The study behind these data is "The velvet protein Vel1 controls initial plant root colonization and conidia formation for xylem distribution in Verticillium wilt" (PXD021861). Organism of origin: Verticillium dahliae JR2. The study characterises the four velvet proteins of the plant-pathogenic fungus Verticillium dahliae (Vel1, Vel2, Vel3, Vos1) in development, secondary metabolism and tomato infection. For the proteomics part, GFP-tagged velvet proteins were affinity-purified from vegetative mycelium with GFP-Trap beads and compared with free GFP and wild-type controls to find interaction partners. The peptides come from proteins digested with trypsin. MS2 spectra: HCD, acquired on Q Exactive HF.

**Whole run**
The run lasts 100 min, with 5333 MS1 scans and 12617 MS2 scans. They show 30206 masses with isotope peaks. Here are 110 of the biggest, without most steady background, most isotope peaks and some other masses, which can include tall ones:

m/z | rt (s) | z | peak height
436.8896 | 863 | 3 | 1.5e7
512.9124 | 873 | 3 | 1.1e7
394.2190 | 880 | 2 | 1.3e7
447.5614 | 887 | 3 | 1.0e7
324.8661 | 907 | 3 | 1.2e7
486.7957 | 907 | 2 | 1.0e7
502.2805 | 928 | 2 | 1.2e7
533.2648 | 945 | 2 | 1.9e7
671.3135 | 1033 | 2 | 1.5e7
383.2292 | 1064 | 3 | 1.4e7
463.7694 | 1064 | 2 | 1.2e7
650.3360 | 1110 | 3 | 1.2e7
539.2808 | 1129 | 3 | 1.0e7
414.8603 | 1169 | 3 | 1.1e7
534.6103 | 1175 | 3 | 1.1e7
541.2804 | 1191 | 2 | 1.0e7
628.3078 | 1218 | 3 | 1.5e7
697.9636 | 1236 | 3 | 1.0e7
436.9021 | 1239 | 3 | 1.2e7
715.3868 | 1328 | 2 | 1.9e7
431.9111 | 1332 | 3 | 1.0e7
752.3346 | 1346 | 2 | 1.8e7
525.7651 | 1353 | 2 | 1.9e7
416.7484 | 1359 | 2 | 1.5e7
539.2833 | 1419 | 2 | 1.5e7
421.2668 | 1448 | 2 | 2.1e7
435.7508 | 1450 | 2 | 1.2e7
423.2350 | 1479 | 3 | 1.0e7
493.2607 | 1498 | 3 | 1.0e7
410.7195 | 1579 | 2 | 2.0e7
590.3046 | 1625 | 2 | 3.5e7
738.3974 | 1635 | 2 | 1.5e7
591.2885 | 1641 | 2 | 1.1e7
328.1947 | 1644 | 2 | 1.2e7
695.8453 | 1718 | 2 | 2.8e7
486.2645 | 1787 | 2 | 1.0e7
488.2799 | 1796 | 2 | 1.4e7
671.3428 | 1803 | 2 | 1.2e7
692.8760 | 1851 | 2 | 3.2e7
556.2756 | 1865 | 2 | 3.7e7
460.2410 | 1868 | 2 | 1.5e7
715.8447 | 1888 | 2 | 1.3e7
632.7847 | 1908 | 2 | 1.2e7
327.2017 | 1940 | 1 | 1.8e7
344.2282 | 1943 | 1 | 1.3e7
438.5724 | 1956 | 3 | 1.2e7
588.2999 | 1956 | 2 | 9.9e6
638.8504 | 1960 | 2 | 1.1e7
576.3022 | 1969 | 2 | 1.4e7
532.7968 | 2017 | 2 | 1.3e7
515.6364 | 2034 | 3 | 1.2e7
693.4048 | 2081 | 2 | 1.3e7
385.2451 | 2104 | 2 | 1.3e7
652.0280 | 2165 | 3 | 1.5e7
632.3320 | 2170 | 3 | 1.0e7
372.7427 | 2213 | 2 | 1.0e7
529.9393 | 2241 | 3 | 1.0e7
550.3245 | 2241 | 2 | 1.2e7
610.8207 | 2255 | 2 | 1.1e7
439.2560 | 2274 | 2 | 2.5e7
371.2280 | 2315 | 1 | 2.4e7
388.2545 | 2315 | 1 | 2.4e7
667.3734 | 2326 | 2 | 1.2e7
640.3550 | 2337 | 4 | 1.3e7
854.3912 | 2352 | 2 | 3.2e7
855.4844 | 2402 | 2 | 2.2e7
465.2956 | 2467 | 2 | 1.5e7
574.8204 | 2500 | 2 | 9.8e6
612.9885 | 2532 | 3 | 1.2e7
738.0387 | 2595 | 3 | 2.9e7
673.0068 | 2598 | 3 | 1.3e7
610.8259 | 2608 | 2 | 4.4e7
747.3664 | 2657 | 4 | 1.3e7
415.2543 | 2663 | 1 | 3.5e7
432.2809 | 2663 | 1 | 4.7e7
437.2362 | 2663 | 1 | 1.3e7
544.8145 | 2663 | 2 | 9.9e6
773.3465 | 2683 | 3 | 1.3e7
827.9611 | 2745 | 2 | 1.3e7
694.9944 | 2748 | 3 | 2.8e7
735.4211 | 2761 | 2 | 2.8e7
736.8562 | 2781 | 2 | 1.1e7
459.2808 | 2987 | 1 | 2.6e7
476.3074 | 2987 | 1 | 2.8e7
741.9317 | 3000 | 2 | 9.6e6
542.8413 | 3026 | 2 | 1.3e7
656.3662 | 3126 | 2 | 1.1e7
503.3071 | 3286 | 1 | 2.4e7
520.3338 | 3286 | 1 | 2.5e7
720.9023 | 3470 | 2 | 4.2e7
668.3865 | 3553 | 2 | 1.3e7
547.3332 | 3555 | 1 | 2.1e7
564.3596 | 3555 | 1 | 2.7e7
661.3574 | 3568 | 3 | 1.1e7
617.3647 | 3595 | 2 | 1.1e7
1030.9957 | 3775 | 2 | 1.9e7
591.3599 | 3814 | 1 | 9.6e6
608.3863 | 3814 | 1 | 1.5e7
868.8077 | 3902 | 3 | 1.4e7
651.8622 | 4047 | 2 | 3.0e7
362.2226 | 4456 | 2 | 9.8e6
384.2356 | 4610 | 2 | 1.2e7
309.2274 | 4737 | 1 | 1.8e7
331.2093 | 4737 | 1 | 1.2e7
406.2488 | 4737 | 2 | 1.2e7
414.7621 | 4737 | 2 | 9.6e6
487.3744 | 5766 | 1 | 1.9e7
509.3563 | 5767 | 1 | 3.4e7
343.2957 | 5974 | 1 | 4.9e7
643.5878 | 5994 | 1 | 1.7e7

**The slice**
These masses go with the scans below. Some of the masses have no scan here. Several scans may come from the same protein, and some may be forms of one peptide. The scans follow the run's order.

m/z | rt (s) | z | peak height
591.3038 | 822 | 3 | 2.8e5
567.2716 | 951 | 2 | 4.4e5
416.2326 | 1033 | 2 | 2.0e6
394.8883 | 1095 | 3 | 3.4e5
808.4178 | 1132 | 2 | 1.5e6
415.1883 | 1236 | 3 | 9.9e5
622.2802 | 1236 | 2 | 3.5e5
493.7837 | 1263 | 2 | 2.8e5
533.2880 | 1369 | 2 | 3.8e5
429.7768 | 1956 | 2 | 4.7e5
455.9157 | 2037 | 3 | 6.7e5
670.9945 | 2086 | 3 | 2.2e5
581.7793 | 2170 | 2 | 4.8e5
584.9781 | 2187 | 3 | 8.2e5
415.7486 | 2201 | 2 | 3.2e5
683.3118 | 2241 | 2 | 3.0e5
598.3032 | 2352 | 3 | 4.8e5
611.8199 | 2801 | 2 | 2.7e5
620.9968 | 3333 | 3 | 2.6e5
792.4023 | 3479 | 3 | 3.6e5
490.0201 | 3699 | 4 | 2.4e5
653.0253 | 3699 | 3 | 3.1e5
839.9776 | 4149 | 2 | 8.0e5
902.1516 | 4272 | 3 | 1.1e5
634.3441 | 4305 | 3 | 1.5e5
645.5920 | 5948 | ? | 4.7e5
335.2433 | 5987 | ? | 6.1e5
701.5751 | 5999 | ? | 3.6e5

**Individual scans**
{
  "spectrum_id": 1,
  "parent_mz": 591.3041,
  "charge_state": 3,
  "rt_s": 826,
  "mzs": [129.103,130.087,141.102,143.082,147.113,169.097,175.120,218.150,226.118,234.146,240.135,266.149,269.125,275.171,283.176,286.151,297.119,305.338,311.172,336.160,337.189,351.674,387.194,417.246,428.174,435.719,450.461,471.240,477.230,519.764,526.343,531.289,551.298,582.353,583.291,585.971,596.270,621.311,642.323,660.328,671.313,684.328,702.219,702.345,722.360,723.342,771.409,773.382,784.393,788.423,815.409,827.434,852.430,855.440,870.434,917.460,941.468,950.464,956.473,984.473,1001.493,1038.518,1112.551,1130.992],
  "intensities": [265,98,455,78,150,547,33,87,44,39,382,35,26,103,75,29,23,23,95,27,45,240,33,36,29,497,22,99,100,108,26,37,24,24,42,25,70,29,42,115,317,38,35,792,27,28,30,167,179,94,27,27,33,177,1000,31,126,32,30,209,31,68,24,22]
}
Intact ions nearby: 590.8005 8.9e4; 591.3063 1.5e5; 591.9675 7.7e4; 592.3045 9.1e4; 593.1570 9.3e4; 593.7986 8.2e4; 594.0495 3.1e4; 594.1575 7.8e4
Marked peaks:
m/z 671.313: b6
m/z 129.103: y1-H2O
m/z 984.473: b9
m/z 784.393: b7
m/z 855.440: b8
m/z 147.113: y1
m/z 660.328: y6
m/z 130.087: y1-NH3
m/z 788.423: y7
m/z 218.150: y2
m/z 143.082: b2
m/z 642.323: y6-H2O
m/z 531.289: y5
m/z 417.246: y4
m/z 266.149: y5++
m/z 917.460: y8
m/z 771.409: y7-NH3
m/z 621.311: b11++
m/z 827.434: a8
m/z 815.409: y14++
m/z 336.160: b6++
m/z 1112.551: b10
m/z 551.298: y10++
Putative peptide: AAQREDLAEKENAQAK
Estimated confidence: high, 99%

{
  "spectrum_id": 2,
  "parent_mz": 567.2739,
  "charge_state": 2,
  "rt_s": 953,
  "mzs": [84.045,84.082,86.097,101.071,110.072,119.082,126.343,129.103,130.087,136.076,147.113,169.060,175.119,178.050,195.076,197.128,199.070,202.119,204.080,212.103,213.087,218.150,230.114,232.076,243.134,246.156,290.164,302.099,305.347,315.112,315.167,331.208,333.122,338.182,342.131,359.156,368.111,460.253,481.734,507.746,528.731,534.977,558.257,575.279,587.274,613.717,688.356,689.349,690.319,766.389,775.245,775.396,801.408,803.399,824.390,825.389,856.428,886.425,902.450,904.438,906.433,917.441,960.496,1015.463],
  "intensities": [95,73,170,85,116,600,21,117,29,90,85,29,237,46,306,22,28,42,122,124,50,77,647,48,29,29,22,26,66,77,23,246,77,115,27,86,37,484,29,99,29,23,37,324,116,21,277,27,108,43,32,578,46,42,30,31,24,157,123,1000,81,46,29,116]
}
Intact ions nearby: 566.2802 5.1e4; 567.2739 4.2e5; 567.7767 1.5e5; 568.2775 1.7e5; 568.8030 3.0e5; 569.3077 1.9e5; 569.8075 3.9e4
Marked peaks:
m/z 904.438: y8
m/z 230.114: b2
m/z 775.396: y7
m/z 460.253: y4
m/z 575.279: y5
m/z 331.208: y3
m/z 175.119: y1
m/z 86.097: imm. L/I
m/z 886.425: y8-H2O
m/z 212.103: b2-H2O
m/z 1015.463: y9-NH3
m/z 507.746: y9-H2O++
m/z 84.045: imm. E-H2O
m/z 359.156: b3
m/z 101.071: imm. Q
m/z 213.087: b2-NH3
m/z 202.119: a2
m/z 558.257: y5-NH3
m/z 342.131: b3-NH3
m/z 302.099: int DEG
Putative peptide: TQESLDEGVR
Estimated confidence: high, 99%

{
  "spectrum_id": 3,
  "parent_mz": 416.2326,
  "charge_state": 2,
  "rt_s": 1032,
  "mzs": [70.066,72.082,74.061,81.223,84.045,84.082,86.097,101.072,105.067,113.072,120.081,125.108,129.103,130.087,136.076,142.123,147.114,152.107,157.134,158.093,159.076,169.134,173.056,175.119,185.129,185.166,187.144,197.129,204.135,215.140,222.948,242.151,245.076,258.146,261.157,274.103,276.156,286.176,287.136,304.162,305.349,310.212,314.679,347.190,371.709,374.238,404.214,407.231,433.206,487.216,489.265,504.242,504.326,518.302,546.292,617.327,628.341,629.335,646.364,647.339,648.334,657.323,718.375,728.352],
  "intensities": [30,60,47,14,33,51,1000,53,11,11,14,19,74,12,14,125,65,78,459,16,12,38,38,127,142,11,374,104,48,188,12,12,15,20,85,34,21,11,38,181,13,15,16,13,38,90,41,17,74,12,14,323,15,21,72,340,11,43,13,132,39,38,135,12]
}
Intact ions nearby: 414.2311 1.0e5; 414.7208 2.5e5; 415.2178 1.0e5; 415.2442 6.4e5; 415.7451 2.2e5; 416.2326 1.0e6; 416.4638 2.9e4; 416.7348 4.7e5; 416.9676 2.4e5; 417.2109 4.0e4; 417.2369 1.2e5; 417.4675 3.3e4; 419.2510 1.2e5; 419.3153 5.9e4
Marked peaks:
m/z 86.097: imm. L/I
m/z 157.134: a2
m/z 185.129: b2
m/z 647.339: y7
m/z 374.238: y4
m/z 261.157: y3
m/z 129.103: y1-H2O
m/z 546.292: y6
m/z 147.114: y1
m/z 84.082: imm. K-NH3
m/z 204.135: y2
m/z 74.061: imm. T
m/z 629.335: y7-H2O
m/z 371.709: y8-H2O++
m/z 173.056: int GD
m/z 274.103: int TGD
m/z 407.231: p-H2O++
m/z 489.265: y5
m/z 130.087: y1-NH3
m/z 159.076: int TG
m/z 286.176: b3
m/z 628.341: b7
Putative peptide: ALTGDLGGK
Estimated confidence: high, 98%
Looks chimeric with: LTIAEER (2+), giving y1 175.119, b2 215.140, y2 304.162, y3 433.206, y4 504.242, y5 617.327, y6 718.375

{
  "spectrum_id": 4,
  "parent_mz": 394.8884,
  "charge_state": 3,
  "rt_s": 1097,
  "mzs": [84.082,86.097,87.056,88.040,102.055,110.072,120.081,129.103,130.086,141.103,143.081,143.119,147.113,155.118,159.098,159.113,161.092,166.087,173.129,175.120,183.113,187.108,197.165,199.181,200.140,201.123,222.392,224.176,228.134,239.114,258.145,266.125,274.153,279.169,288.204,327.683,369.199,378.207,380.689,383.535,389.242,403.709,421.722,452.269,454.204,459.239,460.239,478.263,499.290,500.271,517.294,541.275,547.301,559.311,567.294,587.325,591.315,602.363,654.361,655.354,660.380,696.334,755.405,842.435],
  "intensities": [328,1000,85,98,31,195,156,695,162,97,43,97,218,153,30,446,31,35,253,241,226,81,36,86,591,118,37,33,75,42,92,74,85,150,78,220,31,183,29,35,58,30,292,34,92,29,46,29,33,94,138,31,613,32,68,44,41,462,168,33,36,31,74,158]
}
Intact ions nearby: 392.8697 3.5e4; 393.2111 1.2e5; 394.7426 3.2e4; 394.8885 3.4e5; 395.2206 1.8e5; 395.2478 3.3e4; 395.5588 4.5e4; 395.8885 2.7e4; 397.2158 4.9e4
Marked peaks:
m/z 86.097: imm. L/I
m/z 129.103: y1-H2O
m/z 200.140: a2
m/z 84.082: imm. K-NH3
m/z 421.722: y7++
m/z 173.129: int IS-CO
m/z 183.113: int IS-H2O
m/z 327.683: y5++
m/z 147.113: y1
m/z 110.072: imm. H
m/z 378.207: y6++
m/z 654.361: y5
m/z 130.086: y1-NH3
m/z 842.435: y7
m/z 517.294: y4
m/z 201.123: int IS
m/z 500.271: y4-NH3
m/z 454.204: int STHQ
m/z 258.145: y2-H2O
m/z 87.056: a1
m/z 228.134: b2
m/z 266.125: int HQ
m/z 755.405: y6
m/z 389.242: y3
m/z 239.114: int TH
m/z 499.290: y4-H2O
m/z 102.055: imm. E
m/z 369.199: y6-H2O++
m/z 478.263: y8++
Putative peptide: NLISTHQLEK
Estimated confidence: high, 99%

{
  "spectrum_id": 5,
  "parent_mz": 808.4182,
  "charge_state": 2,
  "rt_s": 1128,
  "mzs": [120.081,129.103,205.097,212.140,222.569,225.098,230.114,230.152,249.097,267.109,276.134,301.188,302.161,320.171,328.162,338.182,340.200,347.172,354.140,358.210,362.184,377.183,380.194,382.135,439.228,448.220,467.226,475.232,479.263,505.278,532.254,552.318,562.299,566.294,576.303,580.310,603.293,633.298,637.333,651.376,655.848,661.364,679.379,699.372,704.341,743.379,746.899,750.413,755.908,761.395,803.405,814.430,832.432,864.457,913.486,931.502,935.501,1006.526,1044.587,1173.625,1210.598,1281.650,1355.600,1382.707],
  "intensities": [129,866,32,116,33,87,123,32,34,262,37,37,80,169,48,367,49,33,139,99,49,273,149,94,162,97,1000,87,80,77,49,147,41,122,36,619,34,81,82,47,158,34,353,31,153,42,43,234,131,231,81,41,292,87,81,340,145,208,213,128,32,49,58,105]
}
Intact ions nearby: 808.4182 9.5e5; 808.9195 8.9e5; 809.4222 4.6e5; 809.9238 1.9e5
Marked peaks: -
Putative peptide: none found

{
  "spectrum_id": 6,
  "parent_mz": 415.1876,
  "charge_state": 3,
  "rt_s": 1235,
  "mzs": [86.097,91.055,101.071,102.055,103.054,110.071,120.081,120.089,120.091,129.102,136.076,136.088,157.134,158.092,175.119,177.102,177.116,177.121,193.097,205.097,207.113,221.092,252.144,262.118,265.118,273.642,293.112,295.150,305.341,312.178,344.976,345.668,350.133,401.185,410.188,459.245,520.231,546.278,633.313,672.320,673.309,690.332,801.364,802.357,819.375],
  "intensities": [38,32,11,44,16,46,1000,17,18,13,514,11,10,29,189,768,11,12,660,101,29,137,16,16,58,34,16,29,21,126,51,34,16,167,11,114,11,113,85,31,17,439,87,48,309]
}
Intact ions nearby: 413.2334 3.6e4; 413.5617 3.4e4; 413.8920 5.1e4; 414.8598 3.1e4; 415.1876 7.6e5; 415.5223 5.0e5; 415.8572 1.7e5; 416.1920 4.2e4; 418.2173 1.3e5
Marked peaks:
m/z 120.081: imm. F
m/z 177.102: a2
m/z 193.097: int GY-CO
m/z 136.076: imm. Y
m/z 690.332: y6
m/z 819.375: y7
m/z 175.119: y1
m/z 401.185: y7-H2O++
m/z 221.092: int GY
m/z 312.178: y2
m/z 459.245: y3
m/z 546.278: y4
m/z 205.097: b2
m/z 801.364: y7-H2O
m/z 633.313: y5
m/z 265.118: int YE-CO
m/z 110.071: imm. H
m/z 102.055: imm. E
m/z 345.668: y6++
m/z 273.642: y4++
m/z 672.320: y6-H2O
m/z 158.092: y1-NH3
m/z 295.150: y2-NH3
m/z 673.309: y6-NH3
m/z 262.118: b3
m/z 350.133: int GYE
m/z 293.112: int YE
m/z 520.231: y9++
m/z 410.188: y7++
Putative peptide: GFGYEGSSFHR
Estimated confidence: high, 99%

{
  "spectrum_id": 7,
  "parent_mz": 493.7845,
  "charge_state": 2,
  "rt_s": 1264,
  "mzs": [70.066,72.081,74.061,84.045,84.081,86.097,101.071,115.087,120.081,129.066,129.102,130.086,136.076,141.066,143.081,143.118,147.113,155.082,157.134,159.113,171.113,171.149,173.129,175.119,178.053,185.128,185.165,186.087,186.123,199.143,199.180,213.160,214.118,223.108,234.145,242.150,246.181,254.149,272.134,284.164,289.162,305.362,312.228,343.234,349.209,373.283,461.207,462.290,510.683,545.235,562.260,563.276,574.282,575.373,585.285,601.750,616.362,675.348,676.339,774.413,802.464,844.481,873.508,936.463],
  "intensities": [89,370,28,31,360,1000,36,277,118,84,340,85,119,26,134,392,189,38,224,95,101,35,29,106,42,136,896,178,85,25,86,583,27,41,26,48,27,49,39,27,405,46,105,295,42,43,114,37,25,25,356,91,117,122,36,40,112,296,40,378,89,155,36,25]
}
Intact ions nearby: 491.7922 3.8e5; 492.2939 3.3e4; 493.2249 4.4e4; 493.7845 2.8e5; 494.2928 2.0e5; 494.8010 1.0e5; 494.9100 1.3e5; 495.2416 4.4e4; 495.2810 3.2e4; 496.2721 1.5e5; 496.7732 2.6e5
Marked peaks:
m/z 86.097: imm. L/I
m/z 185.165: a2
m/z 213.160: b2
m/z 289.162: y2
m/z 774.413: y7
m/z 72.081: imm. V
m/z 562.260: y5
m/z 675.348: y6
m/z 461.207: y4
m/z 175.119: y1
m/z 312.228: b3
m/z 272.134: y2-NH3
m/z 74.061: imm. T
m/z 545.235: y5-NH3
Putative peptide: VIVITGDNR
Estimated confidence: high, 99%

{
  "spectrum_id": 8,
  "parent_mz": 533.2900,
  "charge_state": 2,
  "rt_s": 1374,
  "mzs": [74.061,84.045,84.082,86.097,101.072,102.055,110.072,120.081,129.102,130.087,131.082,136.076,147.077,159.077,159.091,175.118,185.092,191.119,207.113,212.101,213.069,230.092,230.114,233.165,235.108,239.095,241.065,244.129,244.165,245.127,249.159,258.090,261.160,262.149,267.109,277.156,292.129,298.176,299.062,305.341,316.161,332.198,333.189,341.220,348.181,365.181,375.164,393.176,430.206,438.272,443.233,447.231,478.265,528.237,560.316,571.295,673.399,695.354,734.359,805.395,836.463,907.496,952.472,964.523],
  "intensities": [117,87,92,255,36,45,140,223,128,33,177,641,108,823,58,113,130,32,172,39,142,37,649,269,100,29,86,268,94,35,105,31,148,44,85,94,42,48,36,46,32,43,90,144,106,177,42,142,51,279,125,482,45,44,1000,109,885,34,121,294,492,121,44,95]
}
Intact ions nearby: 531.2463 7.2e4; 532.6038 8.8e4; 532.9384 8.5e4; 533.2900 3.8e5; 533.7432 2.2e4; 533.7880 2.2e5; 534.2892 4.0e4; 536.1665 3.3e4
Marked peaks:
m/z 560.316: y5
m/z 673.399: y6
m/z 159.077: b2
m/z 230.114: b3
m/z 136.076: imm. Y
m/z 836.463: y7
m/z 447.231: y4
m/z 86.097: imm. L/I
m/z 365.181: a4
m/z 131.082: a2
m/z 207.113: int AY-CO
m/z 341.220: int LIN
m/z 393.176: b4
m/z 907.496: y8
m/z 74.061: a1
m/z 175.118: y1
m/z 249.159: int YL-CO
m/z 235.108: int AY
m/z 964.523: y9
m/z 277.156: int YL
m/z 333.189: y3
m/z 430.206: y4-NH3
m/z 262.149: y2
m/z 292.129: int GAY
m/z 375.164: b4-H2O
m/z 212.101: b3-H2O
m/z 245.127: y2-NH3
m/z 316.161: y3-NH3
Putative peptide: TGAYLINASR
Estimated confidence: high, 99%

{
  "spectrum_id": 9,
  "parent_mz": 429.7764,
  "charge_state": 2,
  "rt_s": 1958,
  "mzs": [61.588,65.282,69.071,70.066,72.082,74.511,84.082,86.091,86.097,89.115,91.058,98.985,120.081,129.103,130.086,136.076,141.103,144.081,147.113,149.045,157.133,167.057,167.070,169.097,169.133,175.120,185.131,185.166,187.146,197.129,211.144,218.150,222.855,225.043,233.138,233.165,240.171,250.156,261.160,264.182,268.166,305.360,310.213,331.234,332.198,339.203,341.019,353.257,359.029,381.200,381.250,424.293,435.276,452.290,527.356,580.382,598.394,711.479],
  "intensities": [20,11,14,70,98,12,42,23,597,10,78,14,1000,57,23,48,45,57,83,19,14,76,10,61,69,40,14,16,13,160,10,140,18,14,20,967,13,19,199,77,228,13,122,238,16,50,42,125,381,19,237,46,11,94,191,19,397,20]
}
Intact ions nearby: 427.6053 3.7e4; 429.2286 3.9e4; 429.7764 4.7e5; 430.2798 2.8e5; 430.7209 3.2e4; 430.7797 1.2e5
Marked peaks:
m/z 120.081: imm. F
m/z 233.165: a2
m/z 86.097: imm. L/I
m/z 598.394: y6
m/z 331.234: y3
m/z 381.250: int IAPV
m/z 268.166: int APV
m/z 261.160: b2
m/z 527.356: y5
m/z 197.129: int PV
m/z 218.150: y2
m/z 310.213: int PVI
m/z 72.082: imm. V
m/z 147.113: y1
m/z 264.182: y5++
m/z 70.066: imm. P
m/z 169.133: int PV-CO
m/z 169.097: int AP
m/z 129.103: y1-H2O
m/z 141.103: int AP-CO
m/z 84.082: imm. K-NH3
m/z 130.086: y1-NH3
m/z 711.479: y7
m/z 332.198: b3
m/z 185.131: int IA
m/z 157.133: int IA-CO
Putative peptide: FIAPVIAK
Estimated confidence: high, 99%

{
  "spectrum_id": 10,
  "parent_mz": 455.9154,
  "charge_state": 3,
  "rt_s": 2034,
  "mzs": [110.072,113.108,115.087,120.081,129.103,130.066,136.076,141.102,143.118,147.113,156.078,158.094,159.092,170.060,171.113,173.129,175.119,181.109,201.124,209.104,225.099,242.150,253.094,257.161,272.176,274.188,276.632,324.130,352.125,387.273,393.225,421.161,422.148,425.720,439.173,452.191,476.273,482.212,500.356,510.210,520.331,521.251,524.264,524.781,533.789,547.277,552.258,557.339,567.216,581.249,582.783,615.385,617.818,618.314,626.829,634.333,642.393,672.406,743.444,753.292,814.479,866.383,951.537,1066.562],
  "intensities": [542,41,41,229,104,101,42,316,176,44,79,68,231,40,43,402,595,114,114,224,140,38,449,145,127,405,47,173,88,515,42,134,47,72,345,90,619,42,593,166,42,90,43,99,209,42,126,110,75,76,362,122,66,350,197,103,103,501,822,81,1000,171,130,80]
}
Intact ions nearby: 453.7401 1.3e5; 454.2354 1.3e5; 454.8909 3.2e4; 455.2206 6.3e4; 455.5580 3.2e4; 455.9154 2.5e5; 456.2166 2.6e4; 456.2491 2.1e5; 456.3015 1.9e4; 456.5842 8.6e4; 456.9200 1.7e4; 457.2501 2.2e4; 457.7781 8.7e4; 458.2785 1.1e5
Marked peaks:
m/z 814.479: y8
m/z 743.444: y7
m/z 476.273: y9++
m/z 175.119: y1
m/z 500.356: y4
m/z 110.072: imm. H
m/z 387.273: y3
m/z 672.406: y6
m/z 253.094: int DH
m/z 274.188: y2
m/z 618.314: y11-NH3++
m/z 439.173: int WDH
m/z 159.092: imm. W
m/z 209.104: int HA
m/z 533.789: y10++
m/z 626.829: y11++
m/z 324.130: int DHA
m/z 866.383: b8
m/z 510.210: int WDHA
m/z 257.161: y2-NH3
m/z 225.099: int DH-CO
m/z 951.537: y9
m/z 272.176: a2
m/z 552.258: b4
m/z 615.385: y5
m/z 181.109: int HA-CO
m/z 524.781: y10-H2O++
m/z 1066.562: y10
m/z 158.094: y1-NH3
m/z 617.818: y11-H2O++
m/z 276.632: b4++
m/z 524.264: a4
Putative peptide: IWDHAAGDLIVR
Estimated confidence: high, 99%

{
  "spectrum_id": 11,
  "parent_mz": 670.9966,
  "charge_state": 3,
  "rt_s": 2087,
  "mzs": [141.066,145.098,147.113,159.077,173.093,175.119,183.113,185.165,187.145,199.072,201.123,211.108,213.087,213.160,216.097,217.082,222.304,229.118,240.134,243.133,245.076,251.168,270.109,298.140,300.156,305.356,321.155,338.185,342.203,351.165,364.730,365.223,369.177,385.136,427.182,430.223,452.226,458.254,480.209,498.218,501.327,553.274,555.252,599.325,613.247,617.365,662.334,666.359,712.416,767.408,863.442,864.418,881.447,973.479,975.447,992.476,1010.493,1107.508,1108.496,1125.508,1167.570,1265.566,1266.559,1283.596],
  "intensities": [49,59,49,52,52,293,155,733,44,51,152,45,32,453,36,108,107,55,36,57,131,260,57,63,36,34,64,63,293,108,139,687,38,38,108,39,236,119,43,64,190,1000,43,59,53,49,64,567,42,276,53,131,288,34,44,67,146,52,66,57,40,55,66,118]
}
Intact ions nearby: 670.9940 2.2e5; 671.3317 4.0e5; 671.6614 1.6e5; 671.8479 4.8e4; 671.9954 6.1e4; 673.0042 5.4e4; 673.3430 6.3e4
Marked peaks:
m/z 553.274: y4
m/z 185.165: a2
m/z 666.359: y5
m/z 213.160: b2
m/z 175.119: y1
m/z 342.203: b3
m/z 881.447: y7
m/z 767.408: y6
m/z 452.226: y3
m/z 201.123: int EV-CO
m/z 1010.493: y8
m/z 245.076: int DE
m/z 864.418: y7-NH3
m/z 1283.596: y11
m/z 217.082: int TD
m/z 992.476: y8-H2O
m/z 1266.559: y11-NH3
m/z 1108.496: y9-NH3
m/z 321.155: y2-NH3
m/z 338.185: y2
m/z 243.133: int IE
m/z 1265.566: y11-H2O
m/z 229.118: int EV
m/z 863.442: y7-H2O
m/z 1107.508: y9-H2O
m/z 159.077: int GT
m/z 199.072: int TD-H2O
m/z 141.066: int GT-H2O
m/z 211.108: int EV-H2O
m/z 216.097: int NT
Putative peptide: VIEVGTEGTDENTITNYR
Estimated confidence: high, 99%

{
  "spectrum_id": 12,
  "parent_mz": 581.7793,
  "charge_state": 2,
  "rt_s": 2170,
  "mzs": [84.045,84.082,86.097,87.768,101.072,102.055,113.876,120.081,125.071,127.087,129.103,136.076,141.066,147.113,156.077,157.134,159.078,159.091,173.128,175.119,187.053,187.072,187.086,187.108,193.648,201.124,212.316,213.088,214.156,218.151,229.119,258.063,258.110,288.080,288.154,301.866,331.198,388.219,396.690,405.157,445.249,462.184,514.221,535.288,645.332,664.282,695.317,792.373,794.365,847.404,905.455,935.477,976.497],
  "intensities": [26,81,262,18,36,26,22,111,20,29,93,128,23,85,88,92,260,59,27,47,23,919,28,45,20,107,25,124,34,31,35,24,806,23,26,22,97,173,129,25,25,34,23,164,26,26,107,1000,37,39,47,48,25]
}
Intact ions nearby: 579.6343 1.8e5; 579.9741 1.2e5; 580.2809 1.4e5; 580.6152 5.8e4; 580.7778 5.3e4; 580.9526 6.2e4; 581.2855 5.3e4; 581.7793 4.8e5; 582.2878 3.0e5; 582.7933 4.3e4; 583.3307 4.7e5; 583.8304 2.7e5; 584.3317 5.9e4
Marked peaks:
m/z 792.373: y7
m/z 187.072: b2
m/z 258.110: b3
m/z 86.097: imm. L/I
m/z 159.078: a2
m/z 388.219: y4
m/z 535.288: y5
m/z 396.690: y7++
m/z 120.081: imm. F
m/z 695.317: y6
m/z 331.198: y3
m/z 129.103: y1-H2O
m/z 147.113: y1
m/z 84.082: imm. K-NH3
m/z 905.455: y8
m/z 462.184: int PC(+57.02)FG
m/z 976.497: y9
m/z 405.157: int PC(+57.02)F
Putative peptide: DAAIPC(+57.02)FGPSK
Estimated confidence: fairly high, 90%

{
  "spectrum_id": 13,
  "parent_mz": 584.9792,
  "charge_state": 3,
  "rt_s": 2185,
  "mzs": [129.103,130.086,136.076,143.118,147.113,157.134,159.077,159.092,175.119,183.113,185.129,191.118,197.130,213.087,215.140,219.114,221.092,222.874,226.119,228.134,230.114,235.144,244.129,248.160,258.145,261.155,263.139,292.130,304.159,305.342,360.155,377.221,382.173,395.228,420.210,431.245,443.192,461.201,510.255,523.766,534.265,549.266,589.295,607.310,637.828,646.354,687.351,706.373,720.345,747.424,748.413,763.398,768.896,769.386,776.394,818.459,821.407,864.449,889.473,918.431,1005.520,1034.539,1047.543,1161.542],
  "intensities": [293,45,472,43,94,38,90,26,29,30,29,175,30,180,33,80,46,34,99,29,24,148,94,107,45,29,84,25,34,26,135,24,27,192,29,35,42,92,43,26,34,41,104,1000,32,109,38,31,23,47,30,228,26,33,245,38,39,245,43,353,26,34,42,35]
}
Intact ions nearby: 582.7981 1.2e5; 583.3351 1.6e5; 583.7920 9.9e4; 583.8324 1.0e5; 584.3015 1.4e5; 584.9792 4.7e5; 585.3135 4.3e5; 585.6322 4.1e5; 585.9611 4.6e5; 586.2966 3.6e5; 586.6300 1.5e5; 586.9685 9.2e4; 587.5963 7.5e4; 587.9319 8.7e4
Marked peaks:
m/z 607.310: y5
m/z 136.076: imm. Y
m/z 129.103: y1-H2O
m/z 776.394: b7
m/z 864.449: y8
m/z 763.398: y7
m/z 395.228: y3
m/z 213.087: int PD
m/z 360.155: int PDF
m/z 248.160: y2
m/z 589.295: y5-H2O
m/z 147.113: y1
m/z 461.201: int PDFT
m/z 159.077: int TG
m/z 130.086: y1-NH3
m/z 258.145: int KE
m/z 889.473: b8
m/z 510.255: y4
m/z 1047.543: b10
m/z 304.159: y5++
m/z 215.140: int IT
m/z 706.373: y6
m/z 197.130: int VP
m/z 228.134: b2
m/z 292.130: int YAG
m/z 377.221: y3-H2O
Putative peptide: LNKEYAGITGVPDFTK
Estimated confidence: high, 99%

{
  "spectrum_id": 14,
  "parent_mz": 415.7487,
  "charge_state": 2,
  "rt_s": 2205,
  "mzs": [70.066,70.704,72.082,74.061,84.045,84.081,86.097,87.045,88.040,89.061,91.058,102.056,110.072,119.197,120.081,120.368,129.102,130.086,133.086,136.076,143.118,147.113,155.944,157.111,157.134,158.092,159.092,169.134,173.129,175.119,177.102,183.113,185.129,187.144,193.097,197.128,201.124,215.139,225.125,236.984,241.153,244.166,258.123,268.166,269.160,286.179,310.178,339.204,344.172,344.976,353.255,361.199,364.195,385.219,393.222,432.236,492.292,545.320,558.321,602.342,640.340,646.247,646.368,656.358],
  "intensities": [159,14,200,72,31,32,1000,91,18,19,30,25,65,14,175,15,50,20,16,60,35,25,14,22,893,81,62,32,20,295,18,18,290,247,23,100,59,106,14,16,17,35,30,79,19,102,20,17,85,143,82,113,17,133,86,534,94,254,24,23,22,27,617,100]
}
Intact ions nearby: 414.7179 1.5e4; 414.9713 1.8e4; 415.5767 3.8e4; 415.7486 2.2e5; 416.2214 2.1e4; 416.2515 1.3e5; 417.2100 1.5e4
Marked peaks:
m/z 86.097: imm. L/I
m/z 157.134: a2
m/z 646.368: y5
m/z 432.236: y3
m/z 175.119: y1
m/z 185.129: b2
m/z 545.320: y4
m/z 187.144: int LT-CO
m/z 361.199: y2
m/z 215.139: int LT
m/z 286.179: b3
m/z 197.128: int LT-H2O
m/z 344.172: y2-NH3
m/z 158.092: y1-NH3
m/z 268.166: b3-H2O
m/z 74.061: imm. T
m/z 159.092: imm. W
m/z 258.123: int AW
Putative peptide: ALTLAWR
Estimated confidence: high, 98%

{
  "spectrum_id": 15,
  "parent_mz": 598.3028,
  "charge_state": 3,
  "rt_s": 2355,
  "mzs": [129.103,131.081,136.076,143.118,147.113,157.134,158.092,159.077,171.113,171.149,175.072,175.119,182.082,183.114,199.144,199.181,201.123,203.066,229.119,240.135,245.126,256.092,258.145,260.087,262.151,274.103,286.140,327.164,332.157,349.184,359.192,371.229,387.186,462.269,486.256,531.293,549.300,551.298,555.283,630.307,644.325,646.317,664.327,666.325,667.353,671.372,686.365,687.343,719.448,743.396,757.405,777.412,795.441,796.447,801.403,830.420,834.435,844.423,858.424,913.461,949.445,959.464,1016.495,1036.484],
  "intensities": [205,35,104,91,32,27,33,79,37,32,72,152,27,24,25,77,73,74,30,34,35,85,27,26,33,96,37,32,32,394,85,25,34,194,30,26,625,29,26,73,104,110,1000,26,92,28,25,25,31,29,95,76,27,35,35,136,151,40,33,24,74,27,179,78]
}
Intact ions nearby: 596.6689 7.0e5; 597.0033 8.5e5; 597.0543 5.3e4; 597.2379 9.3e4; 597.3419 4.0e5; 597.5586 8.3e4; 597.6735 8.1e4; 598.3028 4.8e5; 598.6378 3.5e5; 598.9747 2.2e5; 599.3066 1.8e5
Marked peaks:
m/z 664.327: y6
m/z 549.300: y5
m/z 349.184: y3
m/z 462.269: y4
m/z 1016.495: b10
m/z 175.119: y1
m/z 834.435: y8
m/z 646.317: y6-H2O
m/z 644.325: b6
m/z 274.103: b3
m/z 757.405: b7
m/z 143.118: int GL-CO
m/z 256.092: b3-H2O
m/z 359.192: a4
m/z 159.077: b2
m/z 1036.484: y10
m/z 777.412: y7
m/z 203.066: int SD
m/z 949.445: y9
m/z 201.123: int IS
m/z 175.072: int SS
m/z 286.140: int DGL
m/z 171.113: int GL
m/z 245.126: y2-NH3
m/z 131.081: a2
m/z 387.186: b4
m/z 262.151: y2
m/z 158.092: y1-NH3
m/z 332.157: y3-NH3
m/z 229.119: int DI
m/z 486.256: int DIKE
m/z 959.464: b9
m/z 258.145: b5++
m/z 666.325: b13++
m/z 260.087: int SDG
m/z 531.293: y5-H2O
m/z 371.229: int IKE
m/z 183.114: int IS-H2O
Putative peptide: ASDIKEISDGLDSLSSR
Estimated confidence: high, 99%

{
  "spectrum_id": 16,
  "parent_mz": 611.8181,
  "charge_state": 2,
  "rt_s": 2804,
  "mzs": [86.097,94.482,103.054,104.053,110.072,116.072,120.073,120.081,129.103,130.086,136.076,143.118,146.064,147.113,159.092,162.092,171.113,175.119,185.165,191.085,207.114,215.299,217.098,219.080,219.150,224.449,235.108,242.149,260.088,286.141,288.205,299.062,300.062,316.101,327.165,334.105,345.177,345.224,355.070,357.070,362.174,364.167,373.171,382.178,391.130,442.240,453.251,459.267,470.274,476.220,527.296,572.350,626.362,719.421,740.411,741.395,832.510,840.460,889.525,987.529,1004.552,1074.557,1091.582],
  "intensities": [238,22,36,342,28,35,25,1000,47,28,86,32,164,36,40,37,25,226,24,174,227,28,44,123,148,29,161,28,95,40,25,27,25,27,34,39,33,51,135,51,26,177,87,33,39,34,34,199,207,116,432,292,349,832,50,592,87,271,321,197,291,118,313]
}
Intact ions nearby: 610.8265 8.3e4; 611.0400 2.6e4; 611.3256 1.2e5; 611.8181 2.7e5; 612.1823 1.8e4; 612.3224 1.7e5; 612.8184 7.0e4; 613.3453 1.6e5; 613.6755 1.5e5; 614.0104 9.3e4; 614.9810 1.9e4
Marked peaks:
m/z 120.081: imm. F
m/z 719.421: y6
m/z 104.053: imm. M
m/z 889.525: y8
m/z 1091.582: y10
m/z 572.350: y5
m/z 1004.552: y9
m/z 86.097: imm. L/I
m/z 175.119: y1
m/z 459.267: y4
m/z 987.529: y9-NH3
m/z 191.085: a2
m/z 219.080: b2
m/z 1074.557: y10-NH3
m/z 260.088: int SDG
m/z 373.171: int SDGL
m/z 832.510: y7
m/z 345.224: y3
m/z 286.141: int DGL
m/z 334.105: b3
m/z 391.130: b4
m/z 442.240: y4-NH3
m/z 143.118: int GL-CO
m/z 316.101: b3-H2O
m/z 171.113: int GL
Putative peptide: MSDGLFLNVAR
Estimated confidence: high, 99%

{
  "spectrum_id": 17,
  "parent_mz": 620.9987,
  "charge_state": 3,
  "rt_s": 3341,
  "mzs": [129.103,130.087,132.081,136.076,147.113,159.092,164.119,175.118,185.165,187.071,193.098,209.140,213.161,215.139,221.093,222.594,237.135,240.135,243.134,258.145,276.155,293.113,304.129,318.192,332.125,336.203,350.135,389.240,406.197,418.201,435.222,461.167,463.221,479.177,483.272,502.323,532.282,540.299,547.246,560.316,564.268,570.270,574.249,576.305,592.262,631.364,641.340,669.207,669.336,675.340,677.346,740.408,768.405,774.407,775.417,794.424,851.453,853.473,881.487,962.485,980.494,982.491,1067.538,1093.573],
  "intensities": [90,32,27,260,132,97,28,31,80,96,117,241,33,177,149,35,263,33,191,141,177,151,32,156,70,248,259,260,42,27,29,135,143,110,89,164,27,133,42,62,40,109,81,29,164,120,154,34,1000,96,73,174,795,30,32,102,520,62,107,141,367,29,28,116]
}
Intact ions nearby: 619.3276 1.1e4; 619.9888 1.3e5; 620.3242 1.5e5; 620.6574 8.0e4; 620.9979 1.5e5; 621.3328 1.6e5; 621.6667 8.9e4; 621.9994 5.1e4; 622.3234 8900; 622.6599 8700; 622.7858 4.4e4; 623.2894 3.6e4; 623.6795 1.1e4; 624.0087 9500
Marked peaks:
m/z 669.336: b6
m/z 768.405: b7
m/z 851.453: y7
m/z 980.494: y8
m/z 237.135: b2
m/z 136.076: imm. Y
m/z 389.240: y3
m/z 350.135: int EGY
m/z 336.203: b3
m/z 209.140: a2
m/z 243.134: int LE
m/z 276.155: y2
m/z 215.139: int LE-CO
m/z 740.408: a7
m/z 502.323: y4
m/z 318.192: b3-H2O
m/z 641.340: a6
m/z 293.113: int YE
m/z 221.093: int GY
m/z 463.221: int LEGY
m/z 962.485: y8-H2O
m/z 258.145: y2-H2O
m/z 540.299: b5
m/z 147.113: y1
m/z 631.364: y5
m/z 193.098: int GY-CO
m/z 1093.573: y9
m/z 479.177: int EGYE
m/z 881.487: b8
m/z 794.424: y6
m/z 187.071: int GE
m/z 129.103: y1-H2O
m/z 483.272: b4
m/z 185.165: int VL-CO
m/z 332.125: int EGY-H2O
m/z 406.197: int YEI
m/z 213.161: int VL
m/z 130.087: y1-NH3
Putative peptide: HVVFGEVLEGYEIIEK
Estimated confidence: high, 99%

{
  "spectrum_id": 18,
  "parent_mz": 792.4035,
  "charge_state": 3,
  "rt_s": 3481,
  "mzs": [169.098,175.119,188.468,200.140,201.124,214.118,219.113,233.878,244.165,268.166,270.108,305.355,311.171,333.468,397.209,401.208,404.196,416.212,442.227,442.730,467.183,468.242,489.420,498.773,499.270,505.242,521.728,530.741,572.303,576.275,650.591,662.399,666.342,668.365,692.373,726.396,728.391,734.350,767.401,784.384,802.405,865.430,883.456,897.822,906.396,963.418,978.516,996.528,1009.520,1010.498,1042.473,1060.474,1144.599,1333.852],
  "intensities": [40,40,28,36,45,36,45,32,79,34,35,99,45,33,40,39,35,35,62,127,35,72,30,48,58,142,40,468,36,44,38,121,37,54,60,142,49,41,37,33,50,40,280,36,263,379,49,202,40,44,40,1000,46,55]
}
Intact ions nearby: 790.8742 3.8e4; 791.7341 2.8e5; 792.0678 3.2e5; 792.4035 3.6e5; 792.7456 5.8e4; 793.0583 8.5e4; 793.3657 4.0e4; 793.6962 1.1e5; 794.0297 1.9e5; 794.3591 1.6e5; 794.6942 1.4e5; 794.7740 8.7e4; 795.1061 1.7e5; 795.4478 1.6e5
Marked peaks:
m/z 1060.474: y11
m/z 530.741: y11++
m/z 963.418: y10
m/z 883.456: b9
m/z 906.396: y9
m/z 996.528: b10
m/z 505.242: y4
m/z 244.165: y2
m/z 468.242: int PAVEA
m/z 978.516: b10-H2O
m/z 201.124: b2
m/z 219.113: int FA
m/z 311.171: b3-H2O
m/z 576.275: y5
m/z 734.350: y7
m/z 169.098: int PA
m/z 865.430: b9-H2O
m/z 521.728: y11-H2O++
m/z 1042.473: y11-H2O
m/z 397.209: int PAVE
m/z 666.342: b7-NH3
m/z 404.196: y3
m/z 270.108: int PGN(+0.98)
m/z 416.212: b4
m/z 268.166: int PAV
Putative peptide: LSQSPAVEAIFAVPGN(+0.98)GGTATC(+57.02)PK picked at isotope +2
Estimated confidence: fairly high, 90%

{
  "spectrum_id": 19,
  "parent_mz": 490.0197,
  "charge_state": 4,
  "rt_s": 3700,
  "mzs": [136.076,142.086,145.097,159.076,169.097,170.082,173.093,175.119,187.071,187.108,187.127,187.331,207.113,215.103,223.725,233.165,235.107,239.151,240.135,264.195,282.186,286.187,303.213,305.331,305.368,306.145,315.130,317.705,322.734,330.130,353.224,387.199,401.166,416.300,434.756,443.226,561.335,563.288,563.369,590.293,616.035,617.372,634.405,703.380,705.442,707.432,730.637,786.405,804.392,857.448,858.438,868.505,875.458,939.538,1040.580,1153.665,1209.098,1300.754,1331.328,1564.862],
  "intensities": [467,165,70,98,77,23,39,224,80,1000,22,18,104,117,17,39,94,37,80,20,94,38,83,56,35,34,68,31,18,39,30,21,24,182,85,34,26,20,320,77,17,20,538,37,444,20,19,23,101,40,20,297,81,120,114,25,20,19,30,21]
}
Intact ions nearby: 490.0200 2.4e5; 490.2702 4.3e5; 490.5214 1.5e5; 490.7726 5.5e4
Marked peaks:
m/z 187.108: a2
m/z 634.405: y5
m/z 136.076: imm. Y
m/z 705.442: y6
m/z 563.369: y4
m/z 868.505: y7
m/z 175.119: y1
m/z 416.300: y3
m/z 939.538: y8
m/z 215.103: b2
m/z 1040.580: y9
m/z 207.113: int AY-CO
m/z 804.392: b7
m/z 159.076: int DA-CO
m/z 282.186: y4++
m/z 235.107: int AY
m/z 434.756: y7++
m/z 303.213: y2
m/z 187.071: int DA
m/z 145.097: int TA-CO
m/z 315.130: int DAQ
m/z 173.093: int TA
m/z 330.130: b3
m/z 286.187: y2-NH3
m/z 306.145: int AYA
m/z 443.226: int DAQK
m/z 317.705: y5++
m/z 353.224: y6++
m/z 1153.665: y10
m/z 401.166: b4
m/z 617.372: y5-NH3
m/z 1300.754: y11
Putative peptide: DVDAQKFITAYAAFLKR
Estimated confidence: high, 99%

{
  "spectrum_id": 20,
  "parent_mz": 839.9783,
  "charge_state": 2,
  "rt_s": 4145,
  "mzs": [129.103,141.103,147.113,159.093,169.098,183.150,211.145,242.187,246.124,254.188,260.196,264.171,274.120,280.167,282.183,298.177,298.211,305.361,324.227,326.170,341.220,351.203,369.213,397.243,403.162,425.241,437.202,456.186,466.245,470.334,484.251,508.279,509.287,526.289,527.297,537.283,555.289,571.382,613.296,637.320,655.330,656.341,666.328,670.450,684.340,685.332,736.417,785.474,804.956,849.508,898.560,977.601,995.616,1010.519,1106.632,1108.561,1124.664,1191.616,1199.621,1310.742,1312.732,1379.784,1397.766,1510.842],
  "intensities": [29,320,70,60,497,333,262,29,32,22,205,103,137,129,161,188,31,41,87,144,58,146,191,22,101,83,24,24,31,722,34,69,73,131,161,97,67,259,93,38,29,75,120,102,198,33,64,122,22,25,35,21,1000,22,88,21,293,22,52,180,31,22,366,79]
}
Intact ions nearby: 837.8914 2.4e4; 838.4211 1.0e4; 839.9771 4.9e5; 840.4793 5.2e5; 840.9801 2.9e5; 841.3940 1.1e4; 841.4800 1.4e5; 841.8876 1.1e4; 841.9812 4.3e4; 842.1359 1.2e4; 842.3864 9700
Marked peaks:
m/z 995.616: y9
m/z 470.334: y4
m/z 169.098: b2
m/z 1397.766: y12
m/z 183.150: int PI-CO
m/z 141.103: a2
m/z 1124.664: y10
m/z 211.145: int PI
m/z 571.382: y5
m/z 260.196: y2
m/z 684.340: b6
m/z 369.213: b4
m/z 298.177: int PIS
m/z 1310.742: y11
m/z 282.183: b3
m/z 527.297: a5
m/z 351.203: b4-H2O
m/z 326.170: int PID
m/z 274.120: int SW
m/z 526.289: int PIDVT
m/z 280.167: int PIS-H2O
m/z 785.474: y7
m/z 666.328: b6-H2O
m/z 264.171: b3-H2O
m/z 670.450: y6
m/z 403.162: int SWE
m/z 537.283: b5-H2O
m/z 613.296: int PISWE
m/z 1106.632: y10-H2O
m/z 324.227: int PIL
m/z 425.241: int PIDV
m/z 1510.842: y13
m/z 656.341: a6
m/z 147.113: y1
m/z 555.289: b5
m/z 159.093: imm. W
m/z 341.220: a4
m/z 898.560: y8
m/z 246.124: int SW-CO
m/z 242.187: y2-H2O
m/z 129.103: y1-H2O
m/z 254.188: a3
m/z 1191.616: b11-H2O
m/z 977.601: y9-H2O
m/z 1108.561: b10
Putative peptide: APISWEPIDVTPILK
Estimated confidence: high, 99%

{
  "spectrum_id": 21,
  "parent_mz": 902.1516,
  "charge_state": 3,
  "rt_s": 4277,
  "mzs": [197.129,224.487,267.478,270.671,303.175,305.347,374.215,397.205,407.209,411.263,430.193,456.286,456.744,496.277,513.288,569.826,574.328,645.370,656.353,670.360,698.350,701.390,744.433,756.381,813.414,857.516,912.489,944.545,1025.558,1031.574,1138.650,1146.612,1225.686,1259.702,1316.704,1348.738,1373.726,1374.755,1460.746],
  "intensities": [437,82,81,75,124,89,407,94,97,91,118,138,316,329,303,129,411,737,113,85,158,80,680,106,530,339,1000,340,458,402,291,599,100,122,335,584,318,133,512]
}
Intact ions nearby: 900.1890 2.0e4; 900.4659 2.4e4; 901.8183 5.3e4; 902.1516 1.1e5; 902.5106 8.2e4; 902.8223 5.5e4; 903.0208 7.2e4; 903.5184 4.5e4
Marked peaks:
m/z 912.489: b9
m/z 1025.558: b10
m/z 1316.704: y23++
m/z 496.277: int PLPTS
m/z 456.744: b9++
m/z 513.288: b10++
m/z 701.390: y12++
Putative peptide: ADIKAGDQILNYYGPLPTSELLRR picked at isotope +1
Estimated confidence: very low, 35%

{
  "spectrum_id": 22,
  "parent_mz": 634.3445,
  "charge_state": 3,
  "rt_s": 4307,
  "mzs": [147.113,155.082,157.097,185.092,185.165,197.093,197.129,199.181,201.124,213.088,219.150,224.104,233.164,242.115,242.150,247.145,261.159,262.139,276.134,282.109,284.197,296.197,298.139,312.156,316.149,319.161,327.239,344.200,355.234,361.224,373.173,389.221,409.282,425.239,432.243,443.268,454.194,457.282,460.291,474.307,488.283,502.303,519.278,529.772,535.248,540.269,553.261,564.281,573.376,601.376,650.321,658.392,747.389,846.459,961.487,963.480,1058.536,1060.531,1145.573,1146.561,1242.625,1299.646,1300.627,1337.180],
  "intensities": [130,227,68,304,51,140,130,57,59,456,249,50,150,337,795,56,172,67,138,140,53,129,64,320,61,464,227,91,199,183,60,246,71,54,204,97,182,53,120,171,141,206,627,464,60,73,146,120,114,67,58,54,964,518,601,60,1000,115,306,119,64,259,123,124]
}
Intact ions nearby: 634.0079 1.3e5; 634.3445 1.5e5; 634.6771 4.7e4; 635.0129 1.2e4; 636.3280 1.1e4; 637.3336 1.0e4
Marked peaks: -
Putative peptide: unidentified

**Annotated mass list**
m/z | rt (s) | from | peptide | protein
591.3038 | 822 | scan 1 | AAQREDLAEKENAQAK | AIM41
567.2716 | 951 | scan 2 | TQESLDEGVR | Succinate dehydrogenase [ubiquinone] flavoprotein subunit, mitochondrial (A0A2J8F223)
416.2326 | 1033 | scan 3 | ALTGDLGGK | Isocitrate dehydrogenase [NAD] subunit 2, mitochondrial (A0A2J8E643)
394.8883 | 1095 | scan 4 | NLISTHQLEK | 2-oxoglutarate reductase (A0A2J8F126)
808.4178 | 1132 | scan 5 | not assigned | -
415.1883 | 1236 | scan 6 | GFGYEGSSFHR | Peptidyl-prolyl cis-trans isomerase (A0AA44WQ69)
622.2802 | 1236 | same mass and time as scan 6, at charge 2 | GFGYEGSSFHR | Peptidyl-prolyl cis-trans isomerase (A0AA44WQ69)
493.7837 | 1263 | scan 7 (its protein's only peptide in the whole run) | VIVITGDNR | Calcium-transporting ATPase (A0AA44WCP2) (rests on one peptide)
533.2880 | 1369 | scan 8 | TGAYLINASR | 2-oxoglutarate reductase (A0A2J8F126)
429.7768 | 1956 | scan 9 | FIAPVIAK | Mannitol-1-phosphate 5-dehydrogenase (A0AA44WKR9)
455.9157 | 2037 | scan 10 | IWDHAAGDLIVR | 3'(2'),5'-bisphosphate nucleotidase (A0A444RLY2)
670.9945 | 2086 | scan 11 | VIEVGTEGTDENTITNYR | Mannitol-1-phosphate 5-dehydrogenase (A0AA44WKR9)
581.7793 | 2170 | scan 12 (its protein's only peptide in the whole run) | DAAIPC(+57.02)FGPSK | ATP-grasp domain-containing protein (A0A2J8EQ78) (rests on one peptide)
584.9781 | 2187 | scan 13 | LNKEYAGITGVPDFTK | Aspartate aminotransferase (A0AA45APW3)
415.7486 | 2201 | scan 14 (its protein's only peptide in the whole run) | ALTLAWR | Uncharacterized protein (A0A2J8CFS7) (rests on one peptide)
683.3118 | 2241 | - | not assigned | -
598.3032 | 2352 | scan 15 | ASDIKEISDGLDSLSSR | 2-oxoglutarate reductase (A0A2J8F126)
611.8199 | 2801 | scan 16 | MSDGLFLNVAR | Isocitrate dehydrogenase [NAD] subunit 2, mitochondrial (A0A2J8E643)
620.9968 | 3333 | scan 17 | HVVFGEVLEGYEIIEK | Peptidyl-prolyl cis-trans isomerase (A0AA44WQ69)
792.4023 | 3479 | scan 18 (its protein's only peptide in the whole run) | LSQSPAVEAIFAVPGN(+0.98)GGTATC(+57.02)PK picked at isotope +2 | ATP-grasp domain-containing protein (A0A2J8EQ78) (rests on one peptide)
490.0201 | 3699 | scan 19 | DVDAQKFITAYAAFLKR | 40S ribosomal protein S19 (A0A2J8BY13)
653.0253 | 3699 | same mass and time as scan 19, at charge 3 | DVDAQKFITAYAAFLKR | 40S ribosomal protein S19 (A0A2J8BY13)
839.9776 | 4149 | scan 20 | APISWEPIDVTPILK | Isocitrate dehydrogenase [NAD] subunit 2, mitochondrial (A0A2J8E643)
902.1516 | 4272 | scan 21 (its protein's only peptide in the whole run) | ADIKAGDQILNYYGPLPTSELLRR picked at isotope +1 (only a guess) | SET domain-containing protein (A0A444RTG2), if the peptide is right (rests on one peptide)
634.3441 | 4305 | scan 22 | not assigned | -
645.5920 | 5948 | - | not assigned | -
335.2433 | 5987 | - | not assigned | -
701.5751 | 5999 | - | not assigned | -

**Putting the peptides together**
- Scans 3, 16 and 20: 3 peptides of Isocitrate dehydrogenase [NAD] subunit 2, mitochondrial (BJF96_g2407, A0A2J8E643). These scans cover residues 79-93, 225-235 and 360-368 of its 382 residues.
- Scans 4, 8 and 15: 3 peptides of 2-oxoglutarate reductase (BJF96_g5875, A0A2J8F126). These scans cover residues 267-276, 279-288 and 446-462 of its 469 residues.
- Scans 6 and 17: 2 peptides of Peptidyl-prolyl cis-trans isomerase (BJF96_g1424, A0AA44WQ69). These scans cover residues 77-87 and 158-173 of its 265 residues.
- Scans 9 and 11: 2 peptides of Mannitol-1-phosphate 5-dehydrogenase (BJF96_g3591, A0AA44WKR9). These scans cover residues 54-71 and 103-110 of its 396 residues.
- Scans 12 and 18: 2 peptides of ATP-grasp domain-containing protein (BJF96_g4621, A0A2J8EQ78). These scans cover residues 23-46 and 91-101 of its 798 residues.